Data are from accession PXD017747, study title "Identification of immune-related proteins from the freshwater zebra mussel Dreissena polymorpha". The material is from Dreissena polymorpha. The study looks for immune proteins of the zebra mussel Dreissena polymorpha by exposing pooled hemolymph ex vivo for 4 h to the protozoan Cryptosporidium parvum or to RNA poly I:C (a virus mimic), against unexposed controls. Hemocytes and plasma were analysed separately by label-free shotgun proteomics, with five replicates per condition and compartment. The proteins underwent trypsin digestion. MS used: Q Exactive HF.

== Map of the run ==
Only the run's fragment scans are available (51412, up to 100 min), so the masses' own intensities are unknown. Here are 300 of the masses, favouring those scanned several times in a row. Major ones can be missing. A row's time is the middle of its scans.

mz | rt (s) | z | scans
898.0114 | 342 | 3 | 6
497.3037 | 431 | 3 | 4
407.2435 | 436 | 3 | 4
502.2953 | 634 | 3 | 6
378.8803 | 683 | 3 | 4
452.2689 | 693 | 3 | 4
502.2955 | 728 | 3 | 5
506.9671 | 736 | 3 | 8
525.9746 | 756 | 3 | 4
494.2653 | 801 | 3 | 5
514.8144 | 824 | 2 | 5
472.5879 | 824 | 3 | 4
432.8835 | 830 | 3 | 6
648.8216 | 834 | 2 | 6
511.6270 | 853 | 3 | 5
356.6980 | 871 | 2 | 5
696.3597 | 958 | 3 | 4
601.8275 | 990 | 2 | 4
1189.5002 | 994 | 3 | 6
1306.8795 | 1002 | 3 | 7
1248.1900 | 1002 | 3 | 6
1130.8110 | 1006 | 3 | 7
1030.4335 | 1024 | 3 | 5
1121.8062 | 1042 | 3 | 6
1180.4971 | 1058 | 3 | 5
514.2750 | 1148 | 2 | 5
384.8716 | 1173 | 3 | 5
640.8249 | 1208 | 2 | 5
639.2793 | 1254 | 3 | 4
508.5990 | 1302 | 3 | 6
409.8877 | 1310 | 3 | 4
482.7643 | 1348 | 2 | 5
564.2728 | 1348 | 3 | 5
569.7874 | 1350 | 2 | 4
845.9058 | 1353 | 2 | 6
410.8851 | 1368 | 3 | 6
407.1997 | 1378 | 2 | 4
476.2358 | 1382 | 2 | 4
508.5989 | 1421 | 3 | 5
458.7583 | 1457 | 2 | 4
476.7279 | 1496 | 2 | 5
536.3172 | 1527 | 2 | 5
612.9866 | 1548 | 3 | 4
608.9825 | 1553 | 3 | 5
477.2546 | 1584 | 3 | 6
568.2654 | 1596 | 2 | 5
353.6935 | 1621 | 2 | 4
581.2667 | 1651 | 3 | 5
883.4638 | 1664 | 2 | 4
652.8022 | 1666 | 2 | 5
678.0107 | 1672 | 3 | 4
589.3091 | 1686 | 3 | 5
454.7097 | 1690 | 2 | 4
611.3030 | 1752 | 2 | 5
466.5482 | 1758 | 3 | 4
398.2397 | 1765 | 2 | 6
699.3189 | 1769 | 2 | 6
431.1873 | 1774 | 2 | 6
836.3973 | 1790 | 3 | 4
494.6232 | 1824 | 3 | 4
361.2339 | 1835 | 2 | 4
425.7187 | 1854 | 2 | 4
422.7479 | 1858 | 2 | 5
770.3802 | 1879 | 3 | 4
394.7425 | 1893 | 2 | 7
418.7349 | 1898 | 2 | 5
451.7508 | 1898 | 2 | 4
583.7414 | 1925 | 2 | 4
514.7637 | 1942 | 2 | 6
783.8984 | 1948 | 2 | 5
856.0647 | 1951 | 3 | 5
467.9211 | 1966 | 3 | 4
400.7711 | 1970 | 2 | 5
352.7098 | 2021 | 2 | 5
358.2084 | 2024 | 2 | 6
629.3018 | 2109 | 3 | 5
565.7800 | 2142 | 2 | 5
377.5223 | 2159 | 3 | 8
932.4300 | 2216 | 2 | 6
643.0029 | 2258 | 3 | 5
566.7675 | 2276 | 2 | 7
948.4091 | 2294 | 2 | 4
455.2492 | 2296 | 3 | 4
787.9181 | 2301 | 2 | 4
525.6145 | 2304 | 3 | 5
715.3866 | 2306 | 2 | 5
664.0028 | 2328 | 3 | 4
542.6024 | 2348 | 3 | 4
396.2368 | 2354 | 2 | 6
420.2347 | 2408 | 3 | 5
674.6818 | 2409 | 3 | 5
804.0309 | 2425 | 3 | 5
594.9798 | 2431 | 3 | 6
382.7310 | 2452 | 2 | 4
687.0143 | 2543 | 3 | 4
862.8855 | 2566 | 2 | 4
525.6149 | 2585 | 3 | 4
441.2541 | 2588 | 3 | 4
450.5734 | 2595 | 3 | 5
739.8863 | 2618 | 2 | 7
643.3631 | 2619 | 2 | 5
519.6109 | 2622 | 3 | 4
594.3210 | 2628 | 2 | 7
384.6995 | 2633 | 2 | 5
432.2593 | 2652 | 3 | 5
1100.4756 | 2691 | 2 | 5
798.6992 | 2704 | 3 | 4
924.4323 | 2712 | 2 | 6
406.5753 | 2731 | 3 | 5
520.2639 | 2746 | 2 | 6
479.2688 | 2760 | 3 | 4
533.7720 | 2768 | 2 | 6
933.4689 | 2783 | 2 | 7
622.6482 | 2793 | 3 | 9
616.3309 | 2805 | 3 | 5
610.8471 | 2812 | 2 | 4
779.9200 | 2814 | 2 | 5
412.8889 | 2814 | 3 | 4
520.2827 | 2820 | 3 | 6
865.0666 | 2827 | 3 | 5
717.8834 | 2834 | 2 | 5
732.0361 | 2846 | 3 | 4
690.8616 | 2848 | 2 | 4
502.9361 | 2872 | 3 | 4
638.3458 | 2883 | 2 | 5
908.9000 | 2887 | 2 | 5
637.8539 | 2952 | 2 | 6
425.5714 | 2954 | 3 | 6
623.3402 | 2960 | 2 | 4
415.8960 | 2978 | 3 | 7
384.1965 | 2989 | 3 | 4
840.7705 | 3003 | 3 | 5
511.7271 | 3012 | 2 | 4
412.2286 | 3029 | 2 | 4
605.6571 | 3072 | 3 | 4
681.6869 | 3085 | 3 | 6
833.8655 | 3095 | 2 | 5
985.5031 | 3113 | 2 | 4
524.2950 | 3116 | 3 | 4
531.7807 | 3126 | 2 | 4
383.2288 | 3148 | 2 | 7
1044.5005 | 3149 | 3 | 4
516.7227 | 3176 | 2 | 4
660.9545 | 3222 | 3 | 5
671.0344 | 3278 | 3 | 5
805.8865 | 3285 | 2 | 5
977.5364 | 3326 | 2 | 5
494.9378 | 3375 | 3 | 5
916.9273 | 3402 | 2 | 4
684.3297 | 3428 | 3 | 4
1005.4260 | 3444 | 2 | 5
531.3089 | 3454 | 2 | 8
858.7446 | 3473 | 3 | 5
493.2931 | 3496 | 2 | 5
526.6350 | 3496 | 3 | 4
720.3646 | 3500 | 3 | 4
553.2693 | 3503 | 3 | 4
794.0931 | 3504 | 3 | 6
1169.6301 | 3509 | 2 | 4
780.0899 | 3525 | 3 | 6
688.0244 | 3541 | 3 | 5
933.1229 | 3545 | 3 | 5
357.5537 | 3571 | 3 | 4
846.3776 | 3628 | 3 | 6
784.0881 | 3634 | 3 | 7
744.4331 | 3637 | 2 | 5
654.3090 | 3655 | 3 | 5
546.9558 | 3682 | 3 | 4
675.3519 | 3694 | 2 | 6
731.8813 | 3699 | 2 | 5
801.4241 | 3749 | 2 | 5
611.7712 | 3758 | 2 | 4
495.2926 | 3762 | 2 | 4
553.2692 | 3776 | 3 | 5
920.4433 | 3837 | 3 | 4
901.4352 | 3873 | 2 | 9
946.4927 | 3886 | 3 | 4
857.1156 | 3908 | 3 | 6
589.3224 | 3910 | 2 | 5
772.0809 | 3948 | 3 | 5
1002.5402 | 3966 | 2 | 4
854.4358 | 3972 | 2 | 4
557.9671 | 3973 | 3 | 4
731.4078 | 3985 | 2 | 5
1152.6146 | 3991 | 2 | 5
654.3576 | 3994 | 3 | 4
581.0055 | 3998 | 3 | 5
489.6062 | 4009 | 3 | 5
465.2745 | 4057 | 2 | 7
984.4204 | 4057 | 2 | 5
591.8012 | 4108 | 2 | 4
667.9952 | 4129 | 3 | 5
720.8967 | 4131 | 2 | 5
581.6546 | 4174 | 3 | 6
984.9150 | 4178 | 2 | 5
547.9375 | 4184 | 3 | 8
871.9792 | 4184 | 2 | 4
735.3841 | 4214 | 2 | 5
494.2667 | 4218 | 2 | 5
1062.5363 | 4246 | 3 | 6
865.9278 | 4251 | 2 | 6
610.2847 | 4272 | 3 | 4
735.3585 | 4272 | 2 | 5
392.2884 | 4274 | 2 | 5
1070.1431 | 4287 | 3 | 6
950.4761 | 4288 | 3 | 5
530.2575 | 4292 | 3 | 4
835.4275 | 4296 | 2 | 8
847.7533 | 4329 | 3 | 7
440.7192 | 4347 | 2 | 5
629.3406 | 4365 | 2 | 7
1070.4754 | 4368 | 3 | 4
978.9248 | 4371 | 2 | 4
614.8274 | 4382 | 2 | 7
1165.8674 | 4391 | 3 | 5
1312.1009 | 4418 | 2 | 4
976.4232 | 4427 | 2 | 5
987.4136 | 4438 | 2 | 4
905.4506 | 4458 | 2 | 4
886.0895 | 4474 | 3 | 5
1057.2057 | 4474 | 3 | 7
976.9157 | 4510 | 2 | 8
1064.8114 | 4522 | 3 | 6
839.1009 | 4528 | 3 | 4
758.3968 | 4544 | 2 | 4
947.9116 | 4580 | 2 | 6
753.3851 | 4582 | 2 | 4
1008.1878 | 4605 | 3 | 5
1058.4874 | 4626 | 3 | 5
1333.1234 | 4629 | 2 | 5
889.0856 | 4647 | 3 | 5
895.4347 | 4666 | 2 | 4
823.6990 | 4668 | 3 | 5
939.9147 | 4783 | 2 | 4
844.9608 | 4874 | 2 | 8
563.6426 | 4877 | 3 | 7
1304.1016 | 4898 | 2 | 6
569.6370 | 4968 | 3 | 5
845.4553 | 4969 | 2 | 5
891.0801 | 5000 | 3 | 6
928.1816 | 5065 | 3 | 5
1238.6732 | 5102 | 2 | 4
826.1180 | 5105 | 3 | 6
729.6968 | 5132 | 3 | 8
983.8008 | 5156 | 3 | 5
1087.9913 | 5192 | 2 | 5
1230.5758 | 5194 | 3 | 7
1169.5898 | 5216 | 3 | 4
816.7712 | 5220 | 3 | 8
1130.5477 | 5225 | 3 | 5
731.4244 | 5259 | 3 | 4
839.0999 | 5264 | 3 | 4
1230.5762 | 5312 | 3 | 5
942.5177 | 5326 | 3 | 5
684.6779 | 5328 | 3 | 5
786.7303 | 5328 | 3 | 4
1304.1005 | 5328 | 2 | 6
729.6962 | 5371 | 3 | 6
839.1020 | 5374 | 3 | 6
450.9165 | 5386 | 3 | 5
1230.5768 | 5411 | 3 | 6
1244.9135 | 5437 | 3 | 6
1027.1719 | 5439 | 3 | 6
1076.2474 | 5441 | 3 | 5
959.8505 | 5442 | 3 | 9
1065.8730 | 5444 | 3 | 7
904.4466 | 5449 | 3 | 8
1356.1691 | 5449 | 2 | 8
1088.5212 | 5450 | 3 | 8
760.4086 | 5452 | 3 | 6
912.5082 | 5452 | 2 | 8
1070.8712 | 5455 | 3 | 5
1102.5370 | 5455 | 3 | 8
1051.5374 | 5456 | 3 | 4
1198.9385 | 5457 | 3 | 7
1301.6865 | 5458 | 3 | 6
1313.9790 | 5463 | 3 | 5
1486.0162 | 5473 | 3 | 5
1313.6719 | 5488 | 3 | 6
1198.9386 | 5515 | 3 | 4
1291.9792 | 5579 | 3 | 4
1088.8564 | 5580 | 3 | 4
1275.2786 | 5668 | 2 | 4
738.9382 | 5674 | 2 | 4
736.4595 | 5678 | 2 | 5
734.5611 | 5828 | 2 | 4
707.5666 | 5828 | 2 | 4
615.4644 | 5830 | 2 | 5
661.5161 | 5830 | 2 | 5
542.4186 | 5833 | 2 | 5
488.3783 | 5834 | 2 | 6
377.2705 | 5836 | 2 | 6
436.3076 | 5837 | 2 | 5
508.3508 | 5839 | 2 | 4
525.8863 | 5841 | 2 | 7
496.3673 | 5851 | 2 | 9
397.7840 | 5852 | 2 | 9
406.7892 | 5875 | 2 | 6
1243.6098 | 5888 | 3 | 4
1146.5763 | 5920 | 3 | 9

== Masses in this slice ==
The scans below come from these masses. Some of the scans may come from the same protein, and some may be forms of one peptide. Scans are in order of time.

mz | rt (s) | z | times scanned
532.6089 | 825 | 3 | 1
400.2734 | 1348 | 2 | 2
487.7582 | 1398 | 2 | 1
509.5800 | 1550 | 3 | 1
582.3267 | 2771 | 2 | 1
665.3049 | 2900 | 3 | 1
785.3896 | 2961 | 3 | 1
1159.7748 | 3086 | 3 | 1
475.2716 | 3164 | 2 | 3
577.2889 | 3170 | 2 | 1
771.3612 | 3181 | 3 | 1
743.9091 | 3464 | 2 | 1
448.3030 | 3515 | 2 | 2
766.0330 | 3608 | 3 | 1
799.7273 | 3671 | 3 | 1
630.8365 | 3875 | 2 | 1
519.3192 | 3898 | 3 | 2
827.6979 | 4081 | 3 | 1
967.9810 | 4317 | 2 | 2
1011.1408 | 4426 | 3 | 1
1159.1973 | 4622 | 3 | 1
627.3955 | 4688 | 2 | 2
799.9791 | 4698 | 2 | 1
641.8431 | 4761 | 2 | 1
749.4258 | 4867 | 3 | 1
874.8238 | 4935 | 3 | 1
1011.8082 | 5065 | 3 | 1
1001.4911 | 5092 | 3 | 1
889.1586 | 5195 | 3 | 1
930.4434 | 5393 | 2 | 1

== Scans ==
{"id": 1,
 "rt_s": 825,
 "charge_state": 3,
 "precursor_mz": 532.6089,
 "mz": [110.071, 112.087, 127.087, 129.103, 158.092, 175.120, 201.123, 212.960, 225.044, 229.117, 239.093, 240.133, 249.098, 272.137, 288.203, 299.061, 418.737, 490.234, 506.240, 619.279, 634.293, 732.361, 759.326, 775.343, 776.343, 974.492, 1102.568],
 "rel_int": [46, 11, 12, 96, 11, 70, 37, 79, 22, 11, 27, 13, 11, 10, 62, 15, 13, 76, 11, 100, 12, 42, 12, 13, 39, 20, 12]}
Top hit: VEQHKEIIESNNR
Confidence: near certain
Competing matches: none close
Source protein: SMC hinge domain-containing protein (DPMN_168913, A0A9D4F629)
Labelled peaks: 619.279 -> y5, 490.234 -> y4, 175.120 -> y1, 110.071 -> imm. H, 732.361 -> y6, 201.123 -> a2, 974.492 -> y8, 1102.568 -> y9, 229.117 -> b2, 112.087 -> imm. R-NH3, 158.092 -> y1-NH3, 272.137 -> y2-NH3

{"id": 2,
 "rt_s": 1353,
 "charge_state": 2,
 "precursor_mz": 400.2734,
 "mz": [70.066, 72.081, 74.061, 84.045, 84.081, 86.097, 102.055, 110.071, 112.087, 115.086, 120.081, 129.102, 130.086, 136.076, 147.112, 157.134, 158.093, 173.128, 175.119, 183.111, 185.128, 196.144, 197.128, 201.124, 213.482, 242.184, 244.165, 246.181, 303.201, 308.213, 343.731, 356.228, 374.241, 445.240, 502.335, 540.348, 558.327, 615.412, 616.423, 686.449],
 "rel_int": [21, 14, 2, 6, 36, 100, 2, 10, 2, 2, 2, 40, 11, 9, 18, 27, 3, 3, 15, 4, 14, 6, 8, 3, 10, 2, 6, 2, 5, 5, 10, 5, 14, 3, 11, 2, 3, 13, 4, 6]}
Top hit: LALKAGVK
Confidence: very likely
Competing matches: none close
Source protein: H15 domain-containing protein (DPMN_003384, A0A9D4RUR2)
Labelled peaks: 86.097 -> imm. L/I, 129.102 -> y1-H2O, 84.081 -> imm. K-NH3, 157.134 -> a2, 147.112 -> y1, 185.128 -> b2, 72.081 -> imm. V, 374.241 -> y4, 615.412 -> y6, 130.086 -> y1-NH3, 502.335 -> y5, 343.731 -> y7++, 686.449 -> y7, 356.228 -> y4-H2O, 303.201 -> y3, 308.213 -> y6++, 246.181 -> y2, 242.184 -> int LK

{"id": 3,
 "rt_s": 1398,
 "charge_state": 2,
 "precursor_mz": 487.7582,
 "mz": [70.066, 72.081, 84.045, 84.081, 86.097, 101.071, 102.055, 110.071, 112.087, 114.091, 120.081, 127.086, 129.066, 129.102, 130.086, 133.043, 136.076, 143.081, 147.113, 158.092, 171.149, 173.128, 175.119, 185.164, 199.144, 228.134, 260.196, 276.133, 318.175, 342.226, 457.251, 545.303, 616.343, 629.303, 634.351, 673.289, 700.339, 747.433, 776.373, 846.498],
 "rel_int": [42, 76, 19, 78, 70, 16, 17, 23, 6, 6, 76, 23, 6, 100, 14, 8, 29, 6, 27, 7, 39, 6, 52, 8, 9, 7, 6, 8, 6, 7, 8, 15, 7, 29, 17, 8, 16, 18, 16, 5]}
Top hit: VVC[+57.0215]AGGLGNK
Confidence: very likely
Competing matches: none close
Source protein: Uncharacterized protein (DPMN_010212, A0A9D4N1W0)
Labelled peaks: 129.102 -> y1-H2O, 84.081 -> imm. K-NH3, 72.081 -> imm. V, 86.097 -> imm. L/I, 171.149 -> a2, 147.113 -> y1, 776.373 -> y8, 545.303 -> y6, 130.086 -> y1-NH3, 199.144 -> b2, 133.043 -> imm. C(cam), 228.134 -> int GGL, 616.343 -> y7, 318.175 -> y3

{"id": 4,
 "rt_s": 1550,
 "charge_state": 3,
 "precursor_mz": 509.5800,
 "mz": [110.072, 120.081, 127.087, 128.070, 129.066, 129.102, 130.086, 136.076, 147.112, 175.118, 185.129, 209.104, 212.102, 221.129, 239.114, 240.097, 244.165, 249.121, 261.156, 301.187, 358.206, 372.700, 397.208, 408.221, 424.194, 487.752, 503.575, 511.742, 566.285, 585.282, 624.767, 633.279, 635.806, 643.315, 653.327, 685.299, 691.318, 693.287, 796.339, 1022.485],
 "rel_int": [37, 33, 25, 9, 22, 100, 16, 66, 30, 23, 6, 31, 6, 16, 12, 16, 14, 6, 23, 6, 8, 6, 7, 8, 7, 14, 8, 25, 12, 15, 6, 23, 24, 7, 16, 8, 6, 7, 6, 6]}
Top hit: QQTFYDRTEGGPK
Confidence: near certain
Competing matches: none close
Source protein: S-methyl-5'-thioadenosine phosphorylase (DPMN_177106, A0A9D4IHI9)
Labelled peaks: 129.102 -> y1-H2O, 136.076 -> imm. Y, 120.081 -> imm. F, 147.112 -> y1, 511.742 -> y9++, 635.806 -> y11++, 633.279 -> b11-H2O++, 221.129 -> int TF-CO, 240.097 -> b2-NH3, 130.086 -> y1-NH3, 585.282 -> y10++, 244.165 -> y2, 239.114 -> b2-H2O, 503.575 -> parent-H2O+++, 358.206 -> y4, 212.102 -> int GGP, 1022.485 -> y9, 691.318 -> y12-NH3++, 301.187 -> y3, 249.121 -> int TF, 372.700 -> y7++

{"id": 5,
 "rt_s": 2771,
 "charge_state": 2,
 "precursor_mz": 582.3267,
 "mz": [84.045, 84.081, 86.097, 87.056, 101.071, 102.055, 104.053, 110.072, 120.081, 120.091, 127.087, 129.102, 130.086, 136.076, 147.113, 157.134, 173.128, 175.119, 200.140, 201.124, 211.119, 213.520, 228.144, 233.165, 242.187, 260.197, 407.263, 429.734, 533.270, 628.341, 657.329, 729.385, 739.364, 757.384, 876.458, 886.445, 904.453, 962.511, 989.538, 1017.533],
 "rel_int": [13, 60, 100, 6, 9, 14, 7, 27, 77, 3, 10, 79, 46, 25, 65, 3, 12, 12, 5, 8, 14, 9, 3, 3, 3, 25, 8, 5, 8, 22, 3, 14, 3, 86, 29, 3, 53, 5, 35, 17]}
Top hit: ARLSAEEFLK
Confidence: near certain
Competing matches: none close
Source protein: Actin-related protein 2/3 complex subunit 4 (DPMN_120424, A0A9D4GJS2)
Labelled peaks: 86.097 -> imm. L/I, 757.384 -> b7, 129.102 -> y1-H2O, 120.081 -> imm. F, 147.113 -> y1, 84.081 -> imm. K-NH3, 904.453 -> b8, 130.086 -> y1-NH3, 989.538 -> a9, 876.458 -> a8, 260.197 -> y2, 628.341 -> b6, 1017.533 -> b9, 102.055 -> imm. E, 729.385 -> a7, 211.119 -> b2-NH3, 84.045 -> imm. E-H2O, 173.128 -> int LS-CO, 407.263 -> y3, 201.124 -> int LS, 242.187 -> y2-H2O, 228.144 -> b2, 886.445 -> b8-H2O

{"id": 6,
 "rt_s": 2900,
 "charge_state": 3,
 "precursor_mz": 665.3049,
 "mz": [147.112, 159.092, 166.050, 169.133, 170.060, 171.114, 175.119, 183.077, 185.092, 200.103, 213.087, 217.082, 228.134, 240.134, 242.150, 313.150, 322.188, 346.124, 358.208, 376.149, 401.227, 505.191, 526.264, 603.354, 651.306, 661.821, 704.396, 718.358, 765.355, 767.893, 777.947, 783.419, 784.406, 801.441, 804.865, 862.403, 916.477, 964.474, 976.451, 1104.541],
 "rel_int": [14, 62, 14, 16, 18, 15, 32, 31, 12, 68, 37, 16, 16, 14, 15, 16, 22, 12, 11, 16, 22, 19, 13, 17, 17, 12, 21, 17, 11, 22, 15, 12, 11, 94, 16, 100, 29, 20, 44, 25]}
Top hit: AQWPDYEKNPNAEEFR
Confidence: near certain
Competing matches: none close
Source protein: RRM domain-containing protein (DPMN_128758, A0A9D4H026)
Labelled peaks: 862.403 -> y7, 200.103 -> b2, 159.092 -> imm. W, 976.451 -> y8, 213.087 -> int PD, 175.119 -> y1, 183.077 -> b2-NH3, 1104.541 -> y9, 322.188 -> y2, 505.191 -> int PDYE, 651.306 -> y5, 376.149 -> int PDY, 804.865 -> y13++, 185.092 -> int PD-CO, 765.355 -> y6

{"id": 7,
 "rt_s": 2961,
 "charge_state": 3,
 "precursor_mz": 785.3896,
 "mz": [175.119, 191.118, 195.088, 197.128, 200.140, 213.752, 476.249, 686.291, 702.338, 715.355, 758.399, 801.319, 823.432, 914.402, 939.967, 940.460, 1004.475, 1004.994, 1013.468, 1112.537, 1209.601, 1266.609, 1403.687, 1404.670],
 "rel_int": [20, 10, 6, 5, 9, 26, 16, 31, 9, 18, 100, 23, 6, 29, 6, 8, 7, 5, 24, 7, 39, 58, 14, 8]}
Top hit: FAKEYALQHGPVVIDC[+57.0215]STYR
Confidence: near certain
Competing matches: none close
Source protein: pyruvate dehydrogenase (acetyl-transferring) (DPMN_043277, A0A9D4HXP1)
Labelled peaks: 1266.609 -> y11, 1209.601 -> y10, 686.291 -> y5, 914.402 -> y7, 1013.468 -> y8, 801.319 -> y6, 175.119 -> y1, 476.249 -> b4, 191.118 -> a2, 200.140 -> int AK, 702.338 -> y12++, 1004.475 -> y17++, 1112.537 -> y9, 823.432 -> b7, 939.967 -> y16++, 195.088 -> int HG, 197.128 -> int PV

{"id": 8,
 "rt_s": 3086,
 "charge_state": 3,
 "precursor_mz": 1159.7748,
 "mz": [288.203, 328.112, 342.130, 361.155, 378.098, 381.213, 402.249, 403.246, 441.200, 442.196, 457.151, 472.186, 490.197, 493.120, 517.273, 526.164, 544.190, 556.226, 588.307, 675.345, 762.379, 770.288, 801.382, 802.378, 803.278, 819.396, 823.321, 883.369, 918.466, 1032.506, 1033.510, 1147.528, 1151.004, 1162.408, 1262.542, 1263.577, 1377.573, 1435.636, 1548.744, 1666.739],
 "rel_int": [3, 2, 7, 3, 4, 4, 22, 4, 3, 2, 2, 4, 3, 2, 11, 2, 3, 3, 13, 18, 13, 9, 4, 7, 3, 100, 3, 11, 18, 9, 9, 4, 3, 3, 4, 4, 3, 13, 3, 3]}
Top hit: AGMTETDDPDEVDDVYDDN[+0.9840]DDDDVGSSADNLR picked at isotope +1
Confidence: likely
Competing matches: AGMTETDDPDEVDDVYDDNDDDDVGSSADNLR picked at isotope +2 [long shot]
Source protein: FHA domain-containing protein (DPMN_170188, A0A9D4IE23)
Labelled peaks (first sequence): 819.396 -> y8, 402.249 -> y3, 675.345 -> y6, 918.466 -> y9, 588.307 -> y5, 762.379 -> y7, 517.273 -> y4, 342.130 -> int PDE, 802.378 -> y8-NH3, 472.186 -> b5-H2O, 801.382 -> y8-H2O, 288.203 -> y2, 803.278 -> b8-H2O, 556.226 -> int PDEVD, 1162.408 -> b11, 490.197 -> b5, 361.155 -> b4, 441.200 -> int PDEV, 328.112 -> int DDP

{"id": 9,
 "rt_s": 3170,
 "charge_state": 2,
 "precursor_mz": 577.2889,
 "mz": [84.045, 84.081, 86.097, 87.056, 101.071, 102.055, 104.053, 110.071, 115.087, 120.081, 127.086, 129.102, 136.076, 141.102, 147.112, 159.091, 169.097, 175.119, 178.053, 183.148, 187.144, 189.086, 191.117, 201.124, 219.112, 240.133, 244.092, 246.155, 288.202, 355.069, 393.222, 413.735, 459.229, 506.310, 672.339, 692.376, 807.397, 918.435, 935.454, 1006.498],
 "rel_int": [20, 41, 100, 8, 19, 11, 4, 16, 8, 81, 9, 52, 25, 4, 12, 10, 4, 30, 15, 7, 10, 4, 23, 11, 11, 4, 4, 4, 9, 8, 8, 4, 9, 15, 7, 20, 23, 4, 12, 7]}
Top hit: FAQDGELFAR
Confidence: very likely
Competing matches: none close
Source protein: Uncharacterized protein (DPMN_034494, A0A9D4M5L5)
Labelled peaks: 86.097 -> imm. L/I, 120.081 -> imm. F, 175.119 -> y1, 191.117 -> a2, 807.397 -> y7, 84.045 -> imm. E-H2O, 692.376 -> y6, 101.071 -> imm. Q, 506.310 -> y4, 935.454 -> y8, 102.055 -> imm. E, 219.112 -> b2, 459.229 -> y8-H2O++, 393.222 -> y3, 1006.498 -> y9, 246.155 -> y2, 918.435 -> y8-NH3, 244.092 -> int QD

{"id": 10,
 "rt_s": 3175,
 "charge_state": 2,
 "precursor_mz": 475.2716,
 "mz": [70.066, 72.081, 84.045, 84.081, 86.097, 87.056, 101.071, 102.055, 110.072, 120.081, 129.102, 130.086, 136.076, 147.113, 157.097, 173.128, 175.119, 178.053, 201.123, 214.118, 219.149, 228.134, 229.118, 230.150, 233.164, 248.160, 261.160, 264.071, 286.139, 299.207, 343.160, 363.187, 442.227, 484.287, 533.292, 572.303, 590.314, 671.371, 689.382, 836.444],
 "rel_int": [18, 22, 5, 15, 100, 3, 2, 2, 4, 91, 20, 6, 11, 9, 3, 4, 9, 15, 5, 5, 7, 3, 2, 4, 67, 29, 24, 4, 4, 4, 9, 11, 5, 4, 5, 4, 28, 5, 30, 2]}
Top hit: LFVGGLDTK
Confidence: near certain
Competing matches: none close
Source protein: RRM domain-containing protein (DPMN_128758, A0A9D4H026)
Labelled peaks: 86.097 -> imm. L/I, 120.081 -> imm. F, 233.164 -> a2, 689.382 -> y7, 248.160 -> y2, 590.314 -> y6, 261.160 -> b2, 72.081 -> imm. V, 129.102 -> y1-H2O, 84.081 -> imm. K-NH3, 363.187 -> y3, 147.113 -> y1, 343.160 -> int GGLD, 130.086 -> y1-NH3, 201.123 -> int LD-CO, 214.118 -> int VGG, 533.292 -> y5, 671.371 -> y7-H2O, 230.150 -> y2-H2O, 572.303 -> y6-H2O, 286.139 -> int GLD, 228.134 -> int GGL, 157.097 -> int VG, 836.444 -> y8, 229.118 -> int LD

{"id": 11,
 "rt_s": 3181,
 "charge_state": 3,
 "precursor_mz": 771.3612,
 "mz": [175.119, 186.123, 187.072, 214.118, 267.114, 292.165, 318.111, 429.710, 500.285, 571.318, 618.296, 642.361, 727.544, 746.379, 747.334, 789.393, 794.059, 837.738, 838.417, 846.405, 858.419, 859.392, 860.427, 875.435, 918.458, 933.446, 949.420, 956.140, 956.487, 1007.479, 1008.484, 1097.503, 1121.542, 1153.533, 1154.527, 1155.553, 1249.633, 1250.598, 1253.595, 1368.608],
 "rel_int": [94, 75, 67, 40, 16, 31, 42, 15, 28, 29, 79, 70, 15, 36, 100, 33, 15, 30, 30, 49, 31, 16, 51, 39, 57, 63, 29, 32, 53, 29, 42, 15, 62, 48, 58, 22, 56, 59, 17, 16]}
Top hit: RTLEAAM[+15.9949]C[+57.0215]LENFNSQNIER
Confidence: near certain
Competing matches: none close
Source protein: Actin-related protein 2/3 complex subunit 4 (DPMN_120424, A0A9D4GJS2)
Labelled peaks: 175.119 -> y1, 186.123 -> b3++, 642.361 -> b6, 1121.542 -> y9, 1250.598 -> y10, 860.427 -> y7, 746.379 -> y6, 789.393 -> b7, 571.318 -> b5, 949.420 -> b8, 1007.479 -> y8, 500.285 -> b4

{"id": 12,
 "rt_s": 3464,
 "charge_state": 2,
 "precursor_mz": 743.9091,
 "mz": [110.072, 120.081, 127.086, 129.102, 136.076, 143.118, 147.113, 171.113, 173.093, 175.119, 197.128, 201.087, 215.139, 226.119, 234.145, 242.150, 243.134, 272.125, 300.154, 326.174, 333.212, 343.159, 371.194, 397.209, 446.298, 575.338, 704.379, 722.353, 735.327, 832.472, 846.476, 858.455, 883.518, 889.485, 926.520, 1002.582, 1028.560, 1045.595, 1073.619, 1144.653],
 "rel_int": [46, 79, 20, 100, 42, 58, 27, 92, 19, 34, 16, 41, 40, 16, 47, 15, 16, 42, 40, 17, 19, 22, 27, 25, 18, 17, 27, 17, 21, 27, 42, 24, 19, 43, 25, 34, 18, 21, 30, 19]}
Top hit: unknown

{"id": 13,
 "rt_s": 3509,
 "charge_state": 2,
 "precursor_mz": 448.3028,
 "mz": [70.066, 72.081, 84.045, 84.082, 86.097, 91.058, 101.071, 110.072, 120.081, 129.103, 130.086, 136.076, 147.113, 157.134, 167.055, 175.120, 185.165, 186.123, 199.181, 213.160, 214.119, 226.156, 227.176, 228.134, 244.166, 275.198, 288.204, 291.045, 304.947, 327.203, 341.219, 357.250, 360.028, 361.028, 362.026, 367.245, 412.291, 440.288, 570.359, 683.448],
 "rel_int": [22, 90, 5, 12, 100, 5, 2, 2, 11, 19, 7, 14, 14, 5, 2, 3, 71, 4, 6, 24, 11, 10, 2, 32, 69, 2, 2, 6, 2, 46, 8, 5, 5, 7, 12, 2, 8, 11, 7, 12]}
Top hit: VLLNVIPK
Confidence: near certain
Competing matches: none close
Source protein: S-methyl-5'-thioadenosine phosphorylase (DPMN_177106, A0A9D4IHI9)
Labelled peaks: 86.097 -> imm. L/I, 72.081 -> imm. V, 185.165 -> a2, 244.166 -> y2, 327.203 -> int LNV, 228.134 -> int LN, 213.160 -> b2, 70.066 -> imm. P, 129.103 -> y1-H2O, 147.113 -> y1, 84.082 -> imm. K-NH3, 683.448 -> y6, 440.288 -> b4, 214.119 -> int NV, 226.156 -> y2-H2O, 341.219 -> int LLN, 412.291 -> a4, 130.086 -> y1-NH3, 570.359 -> y5, 199.181 -> int LL-CO, 357.250 -> y3, 186.123 -> int NV-CO, 227.176 -> int LL

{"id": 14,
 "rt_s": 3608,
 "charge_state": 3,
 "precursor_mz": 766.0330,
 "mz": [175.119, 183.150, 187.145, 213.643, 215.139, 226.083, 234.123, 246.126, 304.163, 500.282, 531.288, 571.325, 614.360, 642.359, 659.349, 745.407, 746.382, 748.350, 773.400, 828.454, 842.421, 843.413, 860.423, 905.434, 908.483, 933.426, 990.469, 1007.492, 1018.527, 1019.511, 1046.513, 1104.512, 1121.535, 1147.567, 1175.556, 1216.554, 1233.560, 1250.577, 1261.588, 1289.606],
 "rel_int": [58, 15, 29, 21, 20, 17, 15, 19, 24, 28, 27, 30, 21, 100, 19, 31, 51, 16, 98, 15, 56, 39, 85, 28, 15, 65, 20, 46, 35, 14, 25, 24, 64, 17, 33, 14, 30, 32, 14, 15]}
Against scan 11, this peptide measures about 15.98 Da lighter. Shared peaks include that scan's b5, b6, y1, y6, y7, y8, y9 and y10. Moved by the same mass: scan 11's b7 to 773.400, b8 to 933.426.
Top hit: RTLEAAMC[+57.0215]LENFNSQNIER
Confidence: near certain
Competing matches: none close
Source protein: Actin-related protein 2/3 complex subunit 4 (DPMN_120424, A0A9D4GJS2)
Labelled peaks: 642.359 -> b6, 773.400 -> b7, 860.423 -> y7, 933.426 -> b8, 1121.535 -> y9, 175.119 -> y1, 842.421 -> y7-H2O, 746.382 -> y6, 1007.492 -> y8, 1175.556 -> b10, 1250.577 -> y10, 745.407 -> a7, 1233.560 -> y10-NH3, 571.325 -> b5, 187.145 -> int TL-CO, 500.282 -> b4, 905.434 -> a8, 531.288 -> y4, 1046.513 -> b9, 1104.512 -> y9-NH3, 304.163 -> y2, 614.360 -> a6, 990.469 -> y8-NH3, 215.139 -> int TL, 659.349 -> y5, 1147.567 -> a10, 1289.606 -> b11

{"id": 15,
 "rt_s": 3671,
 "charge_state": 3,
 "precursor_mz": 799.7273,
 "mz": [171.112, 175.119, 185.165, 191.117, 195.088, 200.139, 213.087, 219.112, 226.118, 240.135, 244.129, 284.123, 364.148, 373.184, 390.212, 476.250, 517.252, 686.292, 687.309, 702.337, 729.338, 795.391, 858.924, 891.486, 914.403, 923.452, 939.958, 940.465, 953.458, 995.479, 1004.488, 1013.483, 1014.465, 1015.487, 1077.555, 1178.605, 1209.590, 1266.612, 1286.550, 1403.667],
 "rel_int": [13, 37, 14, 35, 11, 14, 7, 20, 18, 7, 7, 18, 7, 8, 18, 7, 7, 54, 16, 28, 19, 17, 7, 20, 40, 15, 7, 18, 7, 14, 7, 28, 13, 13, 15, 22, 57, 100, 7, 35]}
Top hit: FAK[+43.0058]EYALQHGPVVIDC[+57.0215]STYR
Confidence: toss-up
Competing matches: none close
Source protein: pyruvate dehydrogenase (acetyl-transferring) (DPMN_043277, A0A9D4HXP1), if the peptide is right
Labelled peaks: 1266.612 -> y11, 1209.590 -> y10, 686.292 -> y5, 914.403 -> y7, 175.119 -> y1, 191.117 -> a2, 1403.667 -> y12, 702.337 -> y12++, 219.112 -> b2, 390.212 -> b3, 195.088 -> int HG, 373.184 -> b3-NH3, 1004.488 -> y17++, 939.958 -> y16++, 476.250 -> int YALQ, 364.148 -> int EYA

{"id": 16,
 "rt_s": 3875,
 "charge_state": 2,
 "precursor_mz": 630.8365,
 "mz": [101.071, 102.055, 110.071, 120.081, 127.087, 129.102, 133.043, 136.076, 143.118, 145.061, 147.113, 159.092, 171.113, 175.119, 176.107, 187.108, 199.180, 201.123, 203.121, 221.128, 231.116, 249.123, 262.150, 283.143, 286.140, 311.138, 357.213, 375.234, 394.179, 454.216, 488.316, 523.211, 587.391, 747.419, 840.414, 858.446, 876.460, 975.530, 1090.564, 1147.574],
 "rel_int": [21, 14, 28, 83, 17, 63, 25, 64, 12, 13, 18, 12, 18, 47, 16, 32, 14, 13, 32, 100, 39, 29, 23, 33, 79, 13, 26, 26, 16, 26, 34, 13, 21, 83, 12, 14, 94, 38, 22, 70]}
Top hit: IGDVEC[+57.0215]VLLSR
Confidence: near certain
Competing matches: none close
Source protein: S-methyl-5'-thioadenosine phosphorylase (DPMN_177106, A0A9D4IHI9)
Labelled peaks: 876.460 -> y7, 747.419 -> y6, 286.140 -> b3, 1147.574 -> y10, 175.119 -> y1, 975.530 -> y8, 488.316 -> y4, 375.234 -> y3, 133.043 -> imm. C(cam), 262.150 -> y2, 1090.564 -> y9, 587.391 -> y5, 171.113 -> b2, 858.446 -> y7-H2O, 102.055 -> imm. E, 201.123 -> int LS, 143.118 -> a2

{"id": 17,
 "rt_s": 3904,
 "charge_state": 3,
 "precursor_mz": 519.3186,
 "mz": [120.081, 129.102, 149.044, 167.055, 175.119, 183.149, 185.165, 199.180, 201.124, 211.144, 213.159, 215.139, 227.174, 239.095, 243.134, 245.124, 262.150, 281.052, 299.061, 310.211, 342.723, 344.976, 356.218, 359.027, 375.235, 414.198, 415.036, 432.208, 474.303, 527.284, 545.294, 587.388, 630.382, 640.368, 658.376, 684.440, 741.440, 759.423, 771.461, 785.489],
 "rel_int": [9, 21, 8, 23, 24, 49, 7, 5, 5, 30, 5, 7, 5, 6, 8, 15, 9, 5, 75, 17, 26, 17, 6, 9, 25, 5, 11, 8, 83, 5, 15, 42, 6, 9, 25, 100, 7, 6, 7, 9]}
Top hit: SSKELLLTPIVISR
Confidence: near certain
Competing matches: none close
Source protein: Actin-related protein 2/3 complex subunit 4 (DPMN_120424, A0A9D4GJS2)
Labelled peaks: 684.440 -> y6, 474.303 -> y4, 183.149 -> int PI-CO, 587.388 -> y5, 211.144 -> int PI, 342.723 -> y6++, 658.376 -> b6, 375.235 -> y3, 175.119 -> y1, 310.211 -> int PIV, 545.294 -> b5, 245.124 -> y2-NH3, 785.489 -> y7, 640.368 -> b6-H2O, 262.150 -> y2, 243.134 -> int EL, 432.208 -> b4, 771.461 -> b7, 185.165 -> int IV-CO, 215.139 -> int LT, 630.382 -> a6, 356.218 -> int ELL, 414.198 -> b4-H2O, 213.159 -> int IV, 527.284 -> b5-H2O, 199.180 -> int LL-CO, 201.124 -> int IS, 227.174 -> int LL

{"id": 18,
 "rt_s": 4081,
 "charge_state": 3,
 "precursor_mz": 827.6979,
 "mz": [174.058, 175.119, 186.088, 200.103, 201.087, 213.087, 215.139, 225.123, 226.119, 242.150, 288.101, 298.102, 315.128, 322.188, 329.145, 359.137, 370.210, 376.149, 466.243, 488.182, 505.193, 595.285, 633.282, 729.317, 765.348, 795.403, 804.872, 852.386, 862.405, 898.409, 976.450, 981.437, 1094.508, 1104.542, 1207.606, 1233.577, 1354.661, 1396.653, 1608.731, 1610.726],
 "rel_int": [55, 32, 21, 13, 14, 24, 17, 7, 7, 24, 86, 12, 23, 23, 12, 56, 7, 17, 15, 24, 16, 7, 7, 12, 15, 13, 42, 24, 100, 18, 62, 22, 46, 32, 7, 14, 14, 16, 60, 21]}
Relative to scan 6, the neutral mass is about 487.18 Da heavier. The peaks in common include that scan's y1, y2, y6, y7, y8, y9 and y13++.
Top hit: [+42.0106]-MNAEAQWPDYEKNPNAEEFR
Confidence: near certain
Competing matches: none close
Source protein: RRM domain-containing protein (DPMN_128758, A0A9D4H026)
Labelled peaks: 862.405 -> y7, 288.101 -> b2, 976.450 -> y8, 1608.731 -> y13, 359.137 -> b3, 174.058 -> b1, 804.872 -> y13++, 1104.542 -> y9, 175.119 -> y1, 213.087 -> int PD, 488.182 -> b4, 322.188 -> y2, 315.128 -> int NAE, 186.088 -> int NA, 376.149 -> int PDY, 1396.653 -> y11, 505.193 -> int PDYE, 765.348 -> y6, 1233.577 -> y10, 201.087 -> int AE, 200.103 -> int AQ, 329.145 -> int EAQ, 226.119 -> y3++
Further peaks fit a co-eluting peptide: LQQLFNHTM[+15.9949]FILEQEEYQR, charge 3, m/z 828.41; its peaks: 242.150 -> b2, 370.210 -> b3, 466.243 -> y3, 595.285 -> y4, 852.386 -> y6, 1094.508 -> y8, 1354.661 -> y10

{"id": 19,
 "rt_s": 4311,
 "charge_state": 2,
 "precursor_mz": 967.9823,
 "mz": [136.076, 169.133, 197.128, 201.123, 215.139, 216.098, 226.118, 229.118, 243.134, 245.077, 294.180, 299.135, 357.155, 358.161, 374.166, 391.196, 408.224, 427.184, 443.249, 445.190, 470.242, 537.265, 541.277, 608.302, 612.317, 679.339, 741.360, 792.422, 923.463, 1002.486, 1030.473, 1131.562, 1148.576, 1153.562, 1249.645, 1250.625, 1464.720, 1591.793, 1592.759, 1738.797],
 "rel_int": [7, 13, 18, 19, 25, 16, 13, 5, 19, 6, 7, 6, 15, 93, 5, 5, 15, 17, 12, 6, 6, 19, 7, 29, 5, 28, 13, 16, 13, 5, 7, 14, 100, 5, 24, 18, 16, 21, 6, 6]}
Top hit: IEDLSQTPQMLAAENFK
Confidence: near certain
Competing matches: none close
Source protein: NAC-A/B domain-containing protein (DPMN_080281, A0A9D3YUQ8)
Labelled peaks: 1148.576 -> y10, 358.161 -> b3, 608.302 -> y5, 679.339 -> y6, 215.139 -> a2, 537.265 -> y4, 201.123 -> int LS, 243.134 -> b2, 216.098 -> int SQ, 792.422 -> y7, 1464.720 -> y13, 357.155 -> int PQM, 408.224 -> y3, 226.118 -> int PQ, 923.463 -> y8, 294.180 -> y2, 541.277 -> int PQMLA, 245.077 -> int ED, 470.242 -> int PQML, 445.190 -> int EDLS, 612.317 -> int PQMLAA, 229.118 -> int DL, 391.196 -> y3-NH3

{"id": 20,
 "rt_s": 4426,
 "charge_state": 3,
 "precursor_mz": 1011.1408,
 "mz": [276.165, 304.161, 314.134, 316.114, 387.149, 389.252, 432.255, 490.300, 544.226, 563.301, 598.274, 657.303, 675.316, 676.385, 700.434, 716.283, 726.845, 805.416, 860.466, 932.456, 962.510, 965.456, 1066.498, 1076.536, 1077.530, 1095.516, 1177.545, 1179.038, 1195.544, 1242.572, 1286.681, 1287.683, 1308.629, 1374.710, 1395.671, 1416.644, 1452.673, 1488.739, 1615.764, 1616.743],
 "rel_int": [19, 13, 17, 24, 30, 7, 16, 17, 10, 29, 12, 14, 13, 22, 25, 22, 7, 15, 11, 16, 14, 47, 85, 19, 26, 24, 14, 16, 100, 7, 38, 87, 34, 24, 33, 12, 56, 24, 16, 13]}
Top hit: TTEETLKEYFSSYGSIETC[+57.0215]EIMKER
Confidence: very likely
Competing matches: none close
Source protein: RRM domain-containing protein (DPMN_128758, A0A9D4H026)
Labelled peaks: 1195.544 -> y9, 1066.498 -> y8, 1452.673 -> y12, 965.456 -> y7, 1308.629 -> y10, 1395.671 -> y11, 563.301 -> y4, 1095.516 -> b9, 676.385 -> y5, 314.134 -> b3-H2O, 1615.764 -> y13, 432.255 -> y3, 1179.038 -> y19++, 932.456 -> b8, 805.416 -> y6, 657.303 -> b6-H2O, 1177.545 -> y9-H2O, 304.161 -> y2, 675.316 -> b6, 1416.644 -> b12, 598.274 -> y9++, 544.226 -> b5-H2O, 726.845 -> y12++, 1242.572 -> b10

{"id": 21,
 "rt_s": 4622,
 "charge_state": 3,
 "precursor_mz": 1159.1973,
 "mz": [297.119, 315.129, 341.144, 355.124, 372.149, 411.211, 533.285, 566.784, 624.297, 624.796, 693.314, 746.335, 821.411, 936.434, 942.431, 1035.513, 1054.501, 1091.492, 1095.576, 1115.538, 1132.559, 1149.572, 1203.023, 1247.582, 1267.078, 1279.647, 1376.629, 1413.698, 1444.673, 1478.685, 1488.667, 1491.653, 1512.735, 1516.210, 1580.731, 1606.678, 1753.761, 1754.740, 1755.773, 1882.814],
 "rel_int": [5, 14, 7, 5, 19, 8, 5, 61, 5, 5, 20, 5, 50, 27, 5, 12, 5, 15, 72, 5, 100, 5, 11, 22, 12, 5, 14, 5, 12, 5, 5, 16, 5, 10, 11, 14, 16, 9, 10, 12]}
Top hit: DAQGAGSGGGALKGFGFIEFDDEDPVDKC[+57.0215]NLMR picked at isotope +2
Confidence: near certain
Competing matches: none close
Source protein: RRM domain-containing protein (DPMN_128758, A0A9D4H026)
Labelled peaks: 1132.559 -> y9, 566.784 -> y9++, 821.411 -> y6, 936.434 -> y7, 1247.582 -> y10, 693.314 -> y5, 372.149 -> b4, 1753.761 -> y14, 1491.653 -> y12, 1091.492 -> y18-H2O++, 1376.629 -> y11, 315.129 -> b3, 1606.678 -> y13, 1882.814 -> y15, 1035.513 -> y8, 1516.210 -> y28++, 411.211 -> y6++, 624.796 -> y10++ iso1, 533.285 -> y4, 746.335 -> y12++, 942.431 -> b12, 1115.538 -> y9-NH3, 624.297 -> y10++, 355.124 -> b4-NH3, 1478.685 -> b17, 297.119 -> b3-H2O

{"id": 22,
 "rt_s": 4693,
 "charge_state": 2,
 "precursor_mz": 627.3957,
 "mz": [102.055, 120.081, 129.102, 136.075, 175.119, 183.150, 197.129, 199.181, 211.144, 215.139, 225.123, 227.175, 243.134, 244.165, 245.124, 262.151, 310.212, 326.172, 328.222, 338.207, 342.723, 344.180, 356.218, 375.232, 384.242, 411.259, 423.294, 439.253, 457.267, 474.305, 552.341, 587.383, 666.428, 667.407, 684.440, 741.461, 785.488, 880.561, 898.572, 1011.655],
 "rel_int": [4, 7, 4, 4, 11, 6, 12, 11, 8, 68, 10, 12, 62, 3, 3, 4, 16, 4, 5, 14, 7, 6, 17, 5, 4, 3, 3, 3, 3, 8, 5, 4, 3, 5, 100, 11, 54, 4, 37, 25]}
Against scan 17, the neutral mass is about 302.16 Da lighter. Shared peaks include scan 17's y1, y2, y3, y4, y5, y6, y6++ and y7. Moved by the same mass: that scan's b5 to 243.134 (b2 here), b6 to 356.218 (b3 here).
Top hit: ELLLTPIVISR
Confidence: near certain
Competing matches: none close
Source protein: Actin-related protein 2/3 complex subunit 4 (DPMN_120424, A0A9D4GJS2)
Labelled peaks: 684.440 -> y6, 215.139 -> a2, 243.134 -> b2, 785.488 -> y7, 898.572 -> y8, 1011.655 -> y9, 356.218 -> b3, 310.212 -> int PIV, 338.207 -> b3-H2O, 227.175 -> int LL, 199.181 -> int LL-CO, 175.119 -> y1, 225.123 -> b2-H2O, 474.305 -> y4, 211.144 -> int PI, 342.723 -> y6++, 183.150 -> int PI-CO, 375.232 -> y3, 552.341 -> b5-H2O, 328.222 -> a3, 667.407 -> b6, 102.055 -> a1, 587.383 -> y5, 262.151 -> y2, 384.242 -> y7-H2O++, 880.561 -> y8-H2O, 423.294 -> int PIVI, 245.124 -> y2-NH3, 411.259 -> int TPIV, 666.428 -> y6-H2O

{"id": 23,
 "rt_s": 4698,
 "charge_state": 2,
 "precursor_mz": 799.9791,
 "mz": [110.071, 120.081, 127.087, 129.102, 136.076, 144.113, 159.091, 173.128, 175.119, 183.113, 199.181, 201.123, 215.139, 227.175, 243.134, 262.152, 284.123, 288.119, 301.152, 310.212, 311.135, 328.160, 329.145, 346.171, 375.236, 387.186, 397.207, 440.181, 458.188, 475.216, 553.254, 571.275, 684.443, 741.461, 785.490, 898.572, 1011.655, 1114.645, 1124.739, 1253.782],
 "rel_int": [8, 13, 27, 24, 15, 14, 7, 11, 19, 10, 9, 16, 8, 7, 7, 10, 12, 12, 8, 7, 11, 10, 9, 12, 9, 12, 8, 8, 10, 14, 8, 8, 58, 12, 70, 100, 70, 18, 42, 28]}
Relative to scan 17, the neutral mass is about 43.01 Da heavier. Shared peaks include scan 17's y1, y2, y3, y6 and y7. Shifted by that mass: scan 17's b4 to 475.216.
Top hit: SSK[+43.0058]ELLLTPIVISR
Confidence: likely
Competing matches: [+43.0058]-SSKELLLTPIVISR [long shot]
Source protein: Actin-related protein 2/3 complex subunit 4 (DPMN_120424, A0A9D4GJS2)
Labelled peaks (first sequence): 898.572 -> y8, 785.490 -> y7, 1011.655 -> y9, 684.443 -> y6, 1124.739 -> y10, 1253.782 -> y11, 175.119 -> y1, 201.123 -> int IS, 475.216 -> b4, 346.171 -> b3, 173.128 -> int IS-CO, 183.113 -> int IS-H2O, 328.160 -> b3-H2O, 262.152 -> y2, 458.188 -> b4-NH3, 199.181 -> int LL-CO, 375.236 -> y3, 329.145 -> b3-NH3, 571.275 -> b5-NH3, 215.139 -> int LT, 301.152 -> int K[+43.0058]E, 243.134 -> int EL, 310.212 -> int PIV, 227.175 -> int LL

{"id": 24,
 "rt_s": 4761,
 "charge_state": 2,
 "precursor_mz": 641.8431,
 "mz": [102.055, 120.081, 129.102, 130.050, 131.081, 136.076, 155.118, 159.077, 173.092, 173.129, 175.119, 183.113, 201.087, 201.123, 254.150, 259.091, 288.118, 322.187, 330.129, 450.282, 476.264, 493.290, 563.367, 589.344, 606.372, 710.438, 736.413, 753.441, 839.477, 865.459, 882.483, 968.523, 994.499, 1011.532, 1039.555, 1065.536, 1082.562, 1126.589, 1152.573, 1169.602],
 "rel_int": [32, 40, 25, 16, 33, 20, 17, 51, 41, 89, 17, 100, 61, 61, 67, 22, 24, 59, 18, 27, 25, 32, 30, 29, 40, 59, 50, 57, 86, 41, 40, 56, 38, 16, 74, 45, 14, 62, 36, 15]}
Top hit: LSAEEFLK[+43.0058]RF
Confidence: very likely
Competing matches: none close
Source protein: Actin-related protein 2/3 complex subunit 4 (DPMN_120424, A0A9D4GJS2)
Labelled peaks: 183.113 -> b2-H2O, 173.129 -> a2, 254.150 -> b3-H2O, 201.087 -> int AE, 201.123 -> b2, 322.187 -> y2, 753.441 -> y5, 159.077 -> int SA, 736.413 -> y5-NH3, 1065.536 -> y8-NH3, 865.459 -> y6-NH3, 173.092 -> int AE-CO, 882.483 -> y6, 120.081 -> imm. F, 606.372 -> y4, 994.499 -> y7-NH3, 1152.573 -> y9-NH3, 131.081 -> int SA-CO, 493.290 -> y3, 102.055 -> imm. E, 589.344 -> y4-NH3, 476.264 -> y3-NH3, 288.118 -> int SAE, 259.091 -> int EE, 330.129 -> int AEE, 1011.532 -> y7, 1169.602 -> y9, 1082.562 -> y8

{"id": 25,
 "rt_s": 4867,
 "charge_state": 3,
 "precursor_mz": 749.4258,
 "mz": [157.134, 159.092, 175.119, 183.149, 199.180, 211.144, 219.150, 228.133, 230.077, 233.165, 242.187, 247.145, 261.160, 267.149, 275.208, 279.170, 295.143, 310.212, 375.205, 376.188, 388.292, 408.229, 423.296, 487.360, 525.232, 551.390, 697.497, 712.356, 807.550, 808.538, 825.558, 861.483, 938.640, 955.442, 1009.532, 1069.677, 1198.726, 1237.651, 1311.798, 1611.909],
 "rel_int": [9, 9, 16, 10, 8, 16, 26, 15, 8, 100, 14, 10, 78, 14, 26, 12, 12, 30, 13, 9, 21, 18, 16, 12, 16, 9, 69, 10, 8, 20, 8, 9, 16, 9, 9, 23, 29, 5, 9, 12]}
Top hit: IFFVQADNLEMLQPLVIKK
Confidence: near certain
Competing matches: none close
Source protein: Peptidase C14 caspase domain-containing protein (DPMN_159007, A0A9D4EMG6)
Labelled peaks: 233.165 -> a2, 261.160 -> b2, 697.497 -> y6, 310.212 -> int PLV, 1198.726 -> y10, 219.150 -> int FV-CO, 275.208 -> y2, 1069.677 -> y9, 388.292 -> y3, 808.538 -> y7-NH3, 408.229 -> b3, 211.144 -> int PL, 938.640 -> y8, 423.296 -> int PLVI, 228.133 -> int VQ, 267.149 -> int FF-CO, 242.187 -> int IK, 375.205 -> int FVQ, 487.360 -> y4, 295.143 -> int FF, 1611.909 -> y14, 183.149 -> int PL-CO, 247.145 -> int FV, 861.483 -> y15-H2O++, 551.390 -> int PLVIK, 1311.798 -> y11, 230.077 -> int DN, 825.558 -> y7

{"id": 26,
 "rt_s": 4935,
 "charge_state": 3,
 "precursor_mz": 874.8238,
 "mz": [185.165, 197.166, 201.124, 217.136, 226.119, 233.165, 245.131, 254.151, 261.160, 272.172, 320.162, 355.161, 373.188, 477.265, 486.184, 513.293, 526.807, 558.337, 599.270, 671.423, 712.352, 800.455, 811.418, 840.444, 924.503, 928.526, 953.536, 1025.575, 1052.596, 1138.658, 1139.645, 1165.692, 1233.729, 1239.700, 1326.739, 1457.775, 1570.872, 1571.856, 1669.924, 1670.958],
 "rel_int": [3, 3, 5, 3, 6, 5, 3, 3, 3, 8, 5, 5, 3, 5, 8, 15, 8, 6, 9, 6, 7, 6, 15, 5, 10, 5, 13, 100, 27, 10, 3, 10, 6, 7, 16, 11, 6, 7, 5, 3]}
Top hit: KIPSDADILVIMSTIPQELASKPR
Confidence: near certain
Competing matches: none close
Source protein: Peptidase C14 caspase domain-containing protein (DPMN_159007, A0A9D4EMG6)
Labelled peaks: 1025.575 -> y9, 1052.596 -> b10, 1326.739 -> y12, 513.293 -> y9++, 953.536 -> b9, 1457.775 -> y13, 1138.658 -> y10, 1165.692 -> b11, 599.270 -> int PSDADI, 486.184 -> int PSDAD, 526.807 -> b10++, 272.172 -> y2, 1239.700 -> y11, 1570.872 -> y14, 226.119 -> int PQ, 558.337 -> y5, 671.423 -> y6, 800.455 -> y7, 840.444 -> b8, 1669.924 -> y15, 355.161 -> int PQE, 928.526 -> y8, 477.265 -> b9++, 245.131 -> int IM, 217.136 -> int IM-CO

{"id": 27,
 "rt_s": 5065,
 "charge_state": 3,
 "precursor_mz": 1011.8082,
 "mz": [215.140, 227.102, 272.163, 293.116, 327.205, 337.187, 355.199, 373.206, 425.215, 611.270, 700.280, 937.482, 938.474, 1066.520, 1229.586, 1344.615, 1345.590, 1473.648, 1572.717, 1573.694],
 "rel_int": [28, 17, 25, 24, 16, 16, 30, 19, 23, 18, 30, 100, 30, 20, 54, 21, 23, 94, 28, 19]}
Top hit: unassigned

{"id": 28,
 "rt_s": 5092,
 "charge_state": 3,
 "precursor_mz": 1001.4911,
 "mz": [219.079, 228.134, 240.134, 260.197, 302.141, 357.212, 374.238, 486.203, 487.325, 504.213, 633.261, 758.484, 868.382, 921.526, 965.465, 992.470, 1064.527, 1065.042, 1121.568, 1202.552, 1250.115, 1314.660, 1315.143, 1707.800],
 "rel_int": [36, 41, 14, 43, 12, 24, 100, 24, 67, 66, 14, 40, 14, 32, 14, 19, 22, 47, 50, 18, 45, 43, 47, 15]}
Top hit: DMKEEELTEEMRDVFAQYGTIINIK
Confidence: very likely
Competing matches: none close
Source protein: RRM domain-containing protein (DPMN_128758, A0A9D4H026)
Labelled peaks: 374.238 -> y3, 487.325 -> y4, 504.213 -> b4, 1250.115 -> y21++, 260.197 -> y2, 1314.660 -> y22++, 228.134 -> int IN, 758.484 -> y7, 219.079 -> a2, 921.526 -> y8, 357.212 -> y3-NH3, 486.203 -> b4-H2O, 1064.527 -> y18++, 868.382 -> b14++, 633.261 -> b5

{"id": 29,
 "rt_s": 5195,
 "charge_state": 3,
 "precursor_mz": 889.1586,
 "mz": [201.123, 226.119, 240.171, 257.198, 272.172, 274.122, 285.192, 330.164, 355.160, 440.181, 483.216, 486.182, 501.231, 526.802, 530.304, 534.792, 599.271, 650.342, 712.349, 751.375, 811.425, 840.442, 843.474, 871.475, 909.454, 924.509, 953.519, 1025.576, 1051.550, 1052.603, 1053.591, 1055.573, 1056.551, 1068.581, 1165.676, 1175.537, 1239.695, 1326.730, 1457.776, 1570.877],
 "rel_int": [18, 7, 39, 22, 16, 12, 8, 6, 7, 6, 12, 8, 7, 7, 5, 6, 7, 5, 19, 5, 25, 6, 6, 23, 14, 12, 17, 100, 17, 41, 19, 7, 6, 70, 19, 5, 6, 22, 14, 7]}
Top hit: KIPSDADILVIMSTIPQELASK[+43.0058]PR
Confidence: toss-up
Competing matches: none close
Source protein: Peptidase C14 caspase domain-containing protein (DPMN_159007, A0A9D4EMG6), if the peptide is right
Labelled peaks: 1068.581 -> y9, 1052.603 -> b10, 1165.676 -> b11, 953.519 -> b9, 1051.550 -> y9-NH3, 272.172 -> y2, 486.182 -> int PSDAD, 526.802 -> b10++, 355.160 -> int PQE, 843.474 -> y7, 840.442 -> b8, 534.792 -> y9++, 530.304 -> y4

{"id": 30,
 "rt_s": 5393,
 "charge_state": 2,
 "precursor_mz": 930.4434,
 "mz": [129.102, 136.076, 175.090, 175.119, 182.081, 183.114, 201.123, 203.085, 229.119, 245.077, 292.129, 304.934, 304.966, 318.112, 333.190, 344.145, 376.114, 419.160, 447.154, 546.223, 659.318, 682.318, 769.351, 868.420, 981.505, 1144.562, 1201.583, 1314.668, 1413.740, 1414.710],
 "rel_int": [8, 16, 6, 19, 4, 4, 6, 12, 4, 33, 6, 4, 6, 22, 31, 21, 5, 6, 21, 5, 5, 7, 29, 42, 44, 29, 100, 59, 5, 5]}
Top hit: AMDEVLGYIVSSFDSAR
Confidence: near certain
Competing matches: none close
Source protein: Ectonucleotide pyrophosphatase/phosphodiesterase family member 5 (DPMN_032503, A0A9D4RKB4)
Labelled peaks: 1201.583 -> y11, 1314.668 -> y12, 981.505 -> y9, 868.420 -> y8, 245.077 -> int DE, 333.190 -> y3, 769.351 -> y7, 1144.562 -> y10, 318.112 -> b3, 447.154 -> b4, 344.145 -> int DEV, 175.119 -> y1, 136.076 -> imm. Y, 203.085 -> b2, 682.318 -> y6, 175.090 -> a2, 419.160 -> a4, 201.123 -> int EV-CO, 546.223 -> b5, 1413.740 -> y13, 659.318 -> b6, 229.119 -> int EV

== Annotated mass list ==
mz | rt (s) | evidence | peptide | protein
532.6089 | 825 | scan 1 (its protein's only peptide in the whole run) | VEQHKEIIESNNR | SMC hinge domain-containing protein (A0A9D4F629) (rests on one peptide)
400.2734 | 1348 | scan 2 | LALKAGVK | H15 domain-containing protein (A0A9D4RUR2)
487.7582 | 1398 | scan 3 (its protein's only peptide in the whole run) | VVC[+57.0215]AGGLGNK | Uncharacterized protein (A0A9D4N1W0) (rests on one peptide)
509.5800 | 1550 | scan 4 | QQTFYDRTEGGPK | S-methyl-5'-thioadenosine phosphorylase (A0A9D4IHI9)
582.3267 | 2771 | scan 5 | ARLSAEEFLK | Actin-related protein 2/3 complex subunit 4 (A0A9D4GJS2)
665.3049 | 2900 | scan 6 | AQWPDYEKNPNAEEFR | RRM domain-containing protein (A0A9D4H026)
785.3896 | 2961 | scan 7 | FAKEYALQHGPVVIDC[+57.0215]STYR | pyruvate dehydrogenase (acetyl-transferring) (A0A9D4HXP1)
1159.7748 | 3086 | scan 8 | AGMTETDDPDEVDDVYDDN[+0.9840]DDDDVGSSADNLR picked at isotope +1 (uncertain) | FHA domain-containing protein (A0A9D4IE23)
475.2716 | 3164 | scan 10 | LFVGGLDTK | RRM domain-containing protein (A0A9D4H026)
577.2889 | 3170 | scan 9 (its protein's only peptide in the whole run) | FAQDGELFAR | Uncharacterized protein (A0A9D4M5L5) (rests on one peptide)
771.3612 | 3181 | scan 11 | RTLEAAM[+15.9949]C[+57.0215]LENFNSQNIER | Actin-related protein 2/3 complex subunit 4 (A0A9D4GJS2)
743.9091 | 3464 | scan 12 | not assigned | -
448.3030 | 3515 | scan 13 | VLLNVIPK | S-methyl-5'-thioadenosine phosphorylase (A0A9D4IHI9)
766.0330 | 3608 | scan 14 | RTLEAAMC[+57.0215]LENFNSQNIER | Actin-related protein 2/3 complex subunit 4 (A0A9D4GJS2)
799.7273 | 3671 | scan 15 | FAK[+43.0058]EYALQHGPVVIDC[+57.0215]STYR (only a guess) | pyruvate dehydrogenase (acetyl-transferring) (A0A9D4HXP1), if the peptide is right
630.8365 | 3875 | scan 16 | IGDVEC[+57.0215]VLLSR | S-methyl-5'-thioadenosine phosphorylase (A0A9D4IHI9)
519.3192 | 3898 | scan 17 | SSKELLLTPIVISR | Actin-related protein 2/3 complex subunit 4 (A0A9D4GJS2)
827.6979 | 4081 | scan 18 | [+42.0106]-MNAEAQWPDYEKNPNAEEFR | RRM domain-containing protein (A0A9D4H026)
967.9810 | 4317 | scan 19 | IEDLSQTPQMLAAENFK | NAC-A/B domain-containing protein (A0A9D3YUQ8)
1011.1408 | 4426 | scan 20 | TTEETLKEYFSSYGSIETC[+57.0215]EIMKER | RRM domain-containing protein (A0A9D4H026)
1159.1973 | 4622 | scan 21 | DAQGAGSGGGALKGFGFIEFDDEDPVDKC[+57.0215]NLMR picked at isotope +2 | RRM domain-containing protein (A0A9D4H026)
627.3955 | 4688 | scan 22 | ELLLTPIVISR | Actin-related protein 2/3 complex subunit 4 (A0A9D4GJS2)
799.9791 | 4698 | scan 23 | SSK[+43.0058]ELLLTPIVISR (site uncertain) | Actin-related protein 2/3 complex subunit 4 (A0A9D4GJS2)
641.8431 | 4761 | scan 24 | LSAEEFLK[+43.0058]RF | Actin-related protein 2/3 complex subunit 4 (A0A9D4GJS2)
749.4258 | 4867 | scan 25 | IFFVQADNLEMLQPLVIKK | Peptidase C14 caspase domain-containing protein (A0A9D4EMG6)
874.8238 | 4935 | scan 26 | KIPSDADILVIMSTIPQELASKPR | Peptidase C14 caspase domain-containing protein (A0A9D4EMG6)
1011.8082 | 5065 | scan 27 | not assigned | -
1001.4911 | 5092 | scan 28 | DMKEEELTEEMRDVFAQYGTIINIK | RRM domain-containing protein (A0A9D4H026)
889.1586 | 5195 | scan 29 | KIPSDADILVIMSTIPQELASK[+43.0058]PR (only a guess) | Peptidase C14 caspase domain-containing protein (A0A9D4EMG6), if the peptide is right
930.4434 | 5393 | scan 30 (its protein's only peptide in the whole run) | AMDEVLGYIVSSFDSAR | Ectonucleotide pyrophosphatase/phosphodiesterase family member 5 (A0A9D4RKB4) (rests on one peptide)

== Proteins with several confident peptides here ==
- Scans 4, 13 and 16: 3 peptides of S-methyl-5'-thioadenosine phosphorylase (DPMN_177106, A0A9D4IHI9). These scans cover residues 44-54, 115-127 and 250-257 of its 284 residues.
- Scans 5, 11, 14, 17, 22, 23 and 24: 5 peptides of Actin-related protein 2/3 complex subunit 4 (DPMN_120424, A0A9D4GJS2). These scans cover residues 14-32, 42-55 and 157-168 of its 168 residues.
- Scans 6, 10, 18, 20, 21 and 28: 6 peptides of RRM domain-containing protein (DPMN_128758, A0A9D4H026). These scans cover residues 1-20, 22-55, 117-141 and 151-183 of its 279 residues.
- Scans 25 and 26: 2 peptides of Peptidase C14 caspase domain-containing protein (DPMN_159007, A0A9D4EMG6). These scans cover residues 176-194 and 203-226 of its 321 residues. Scan 29 may belong here too.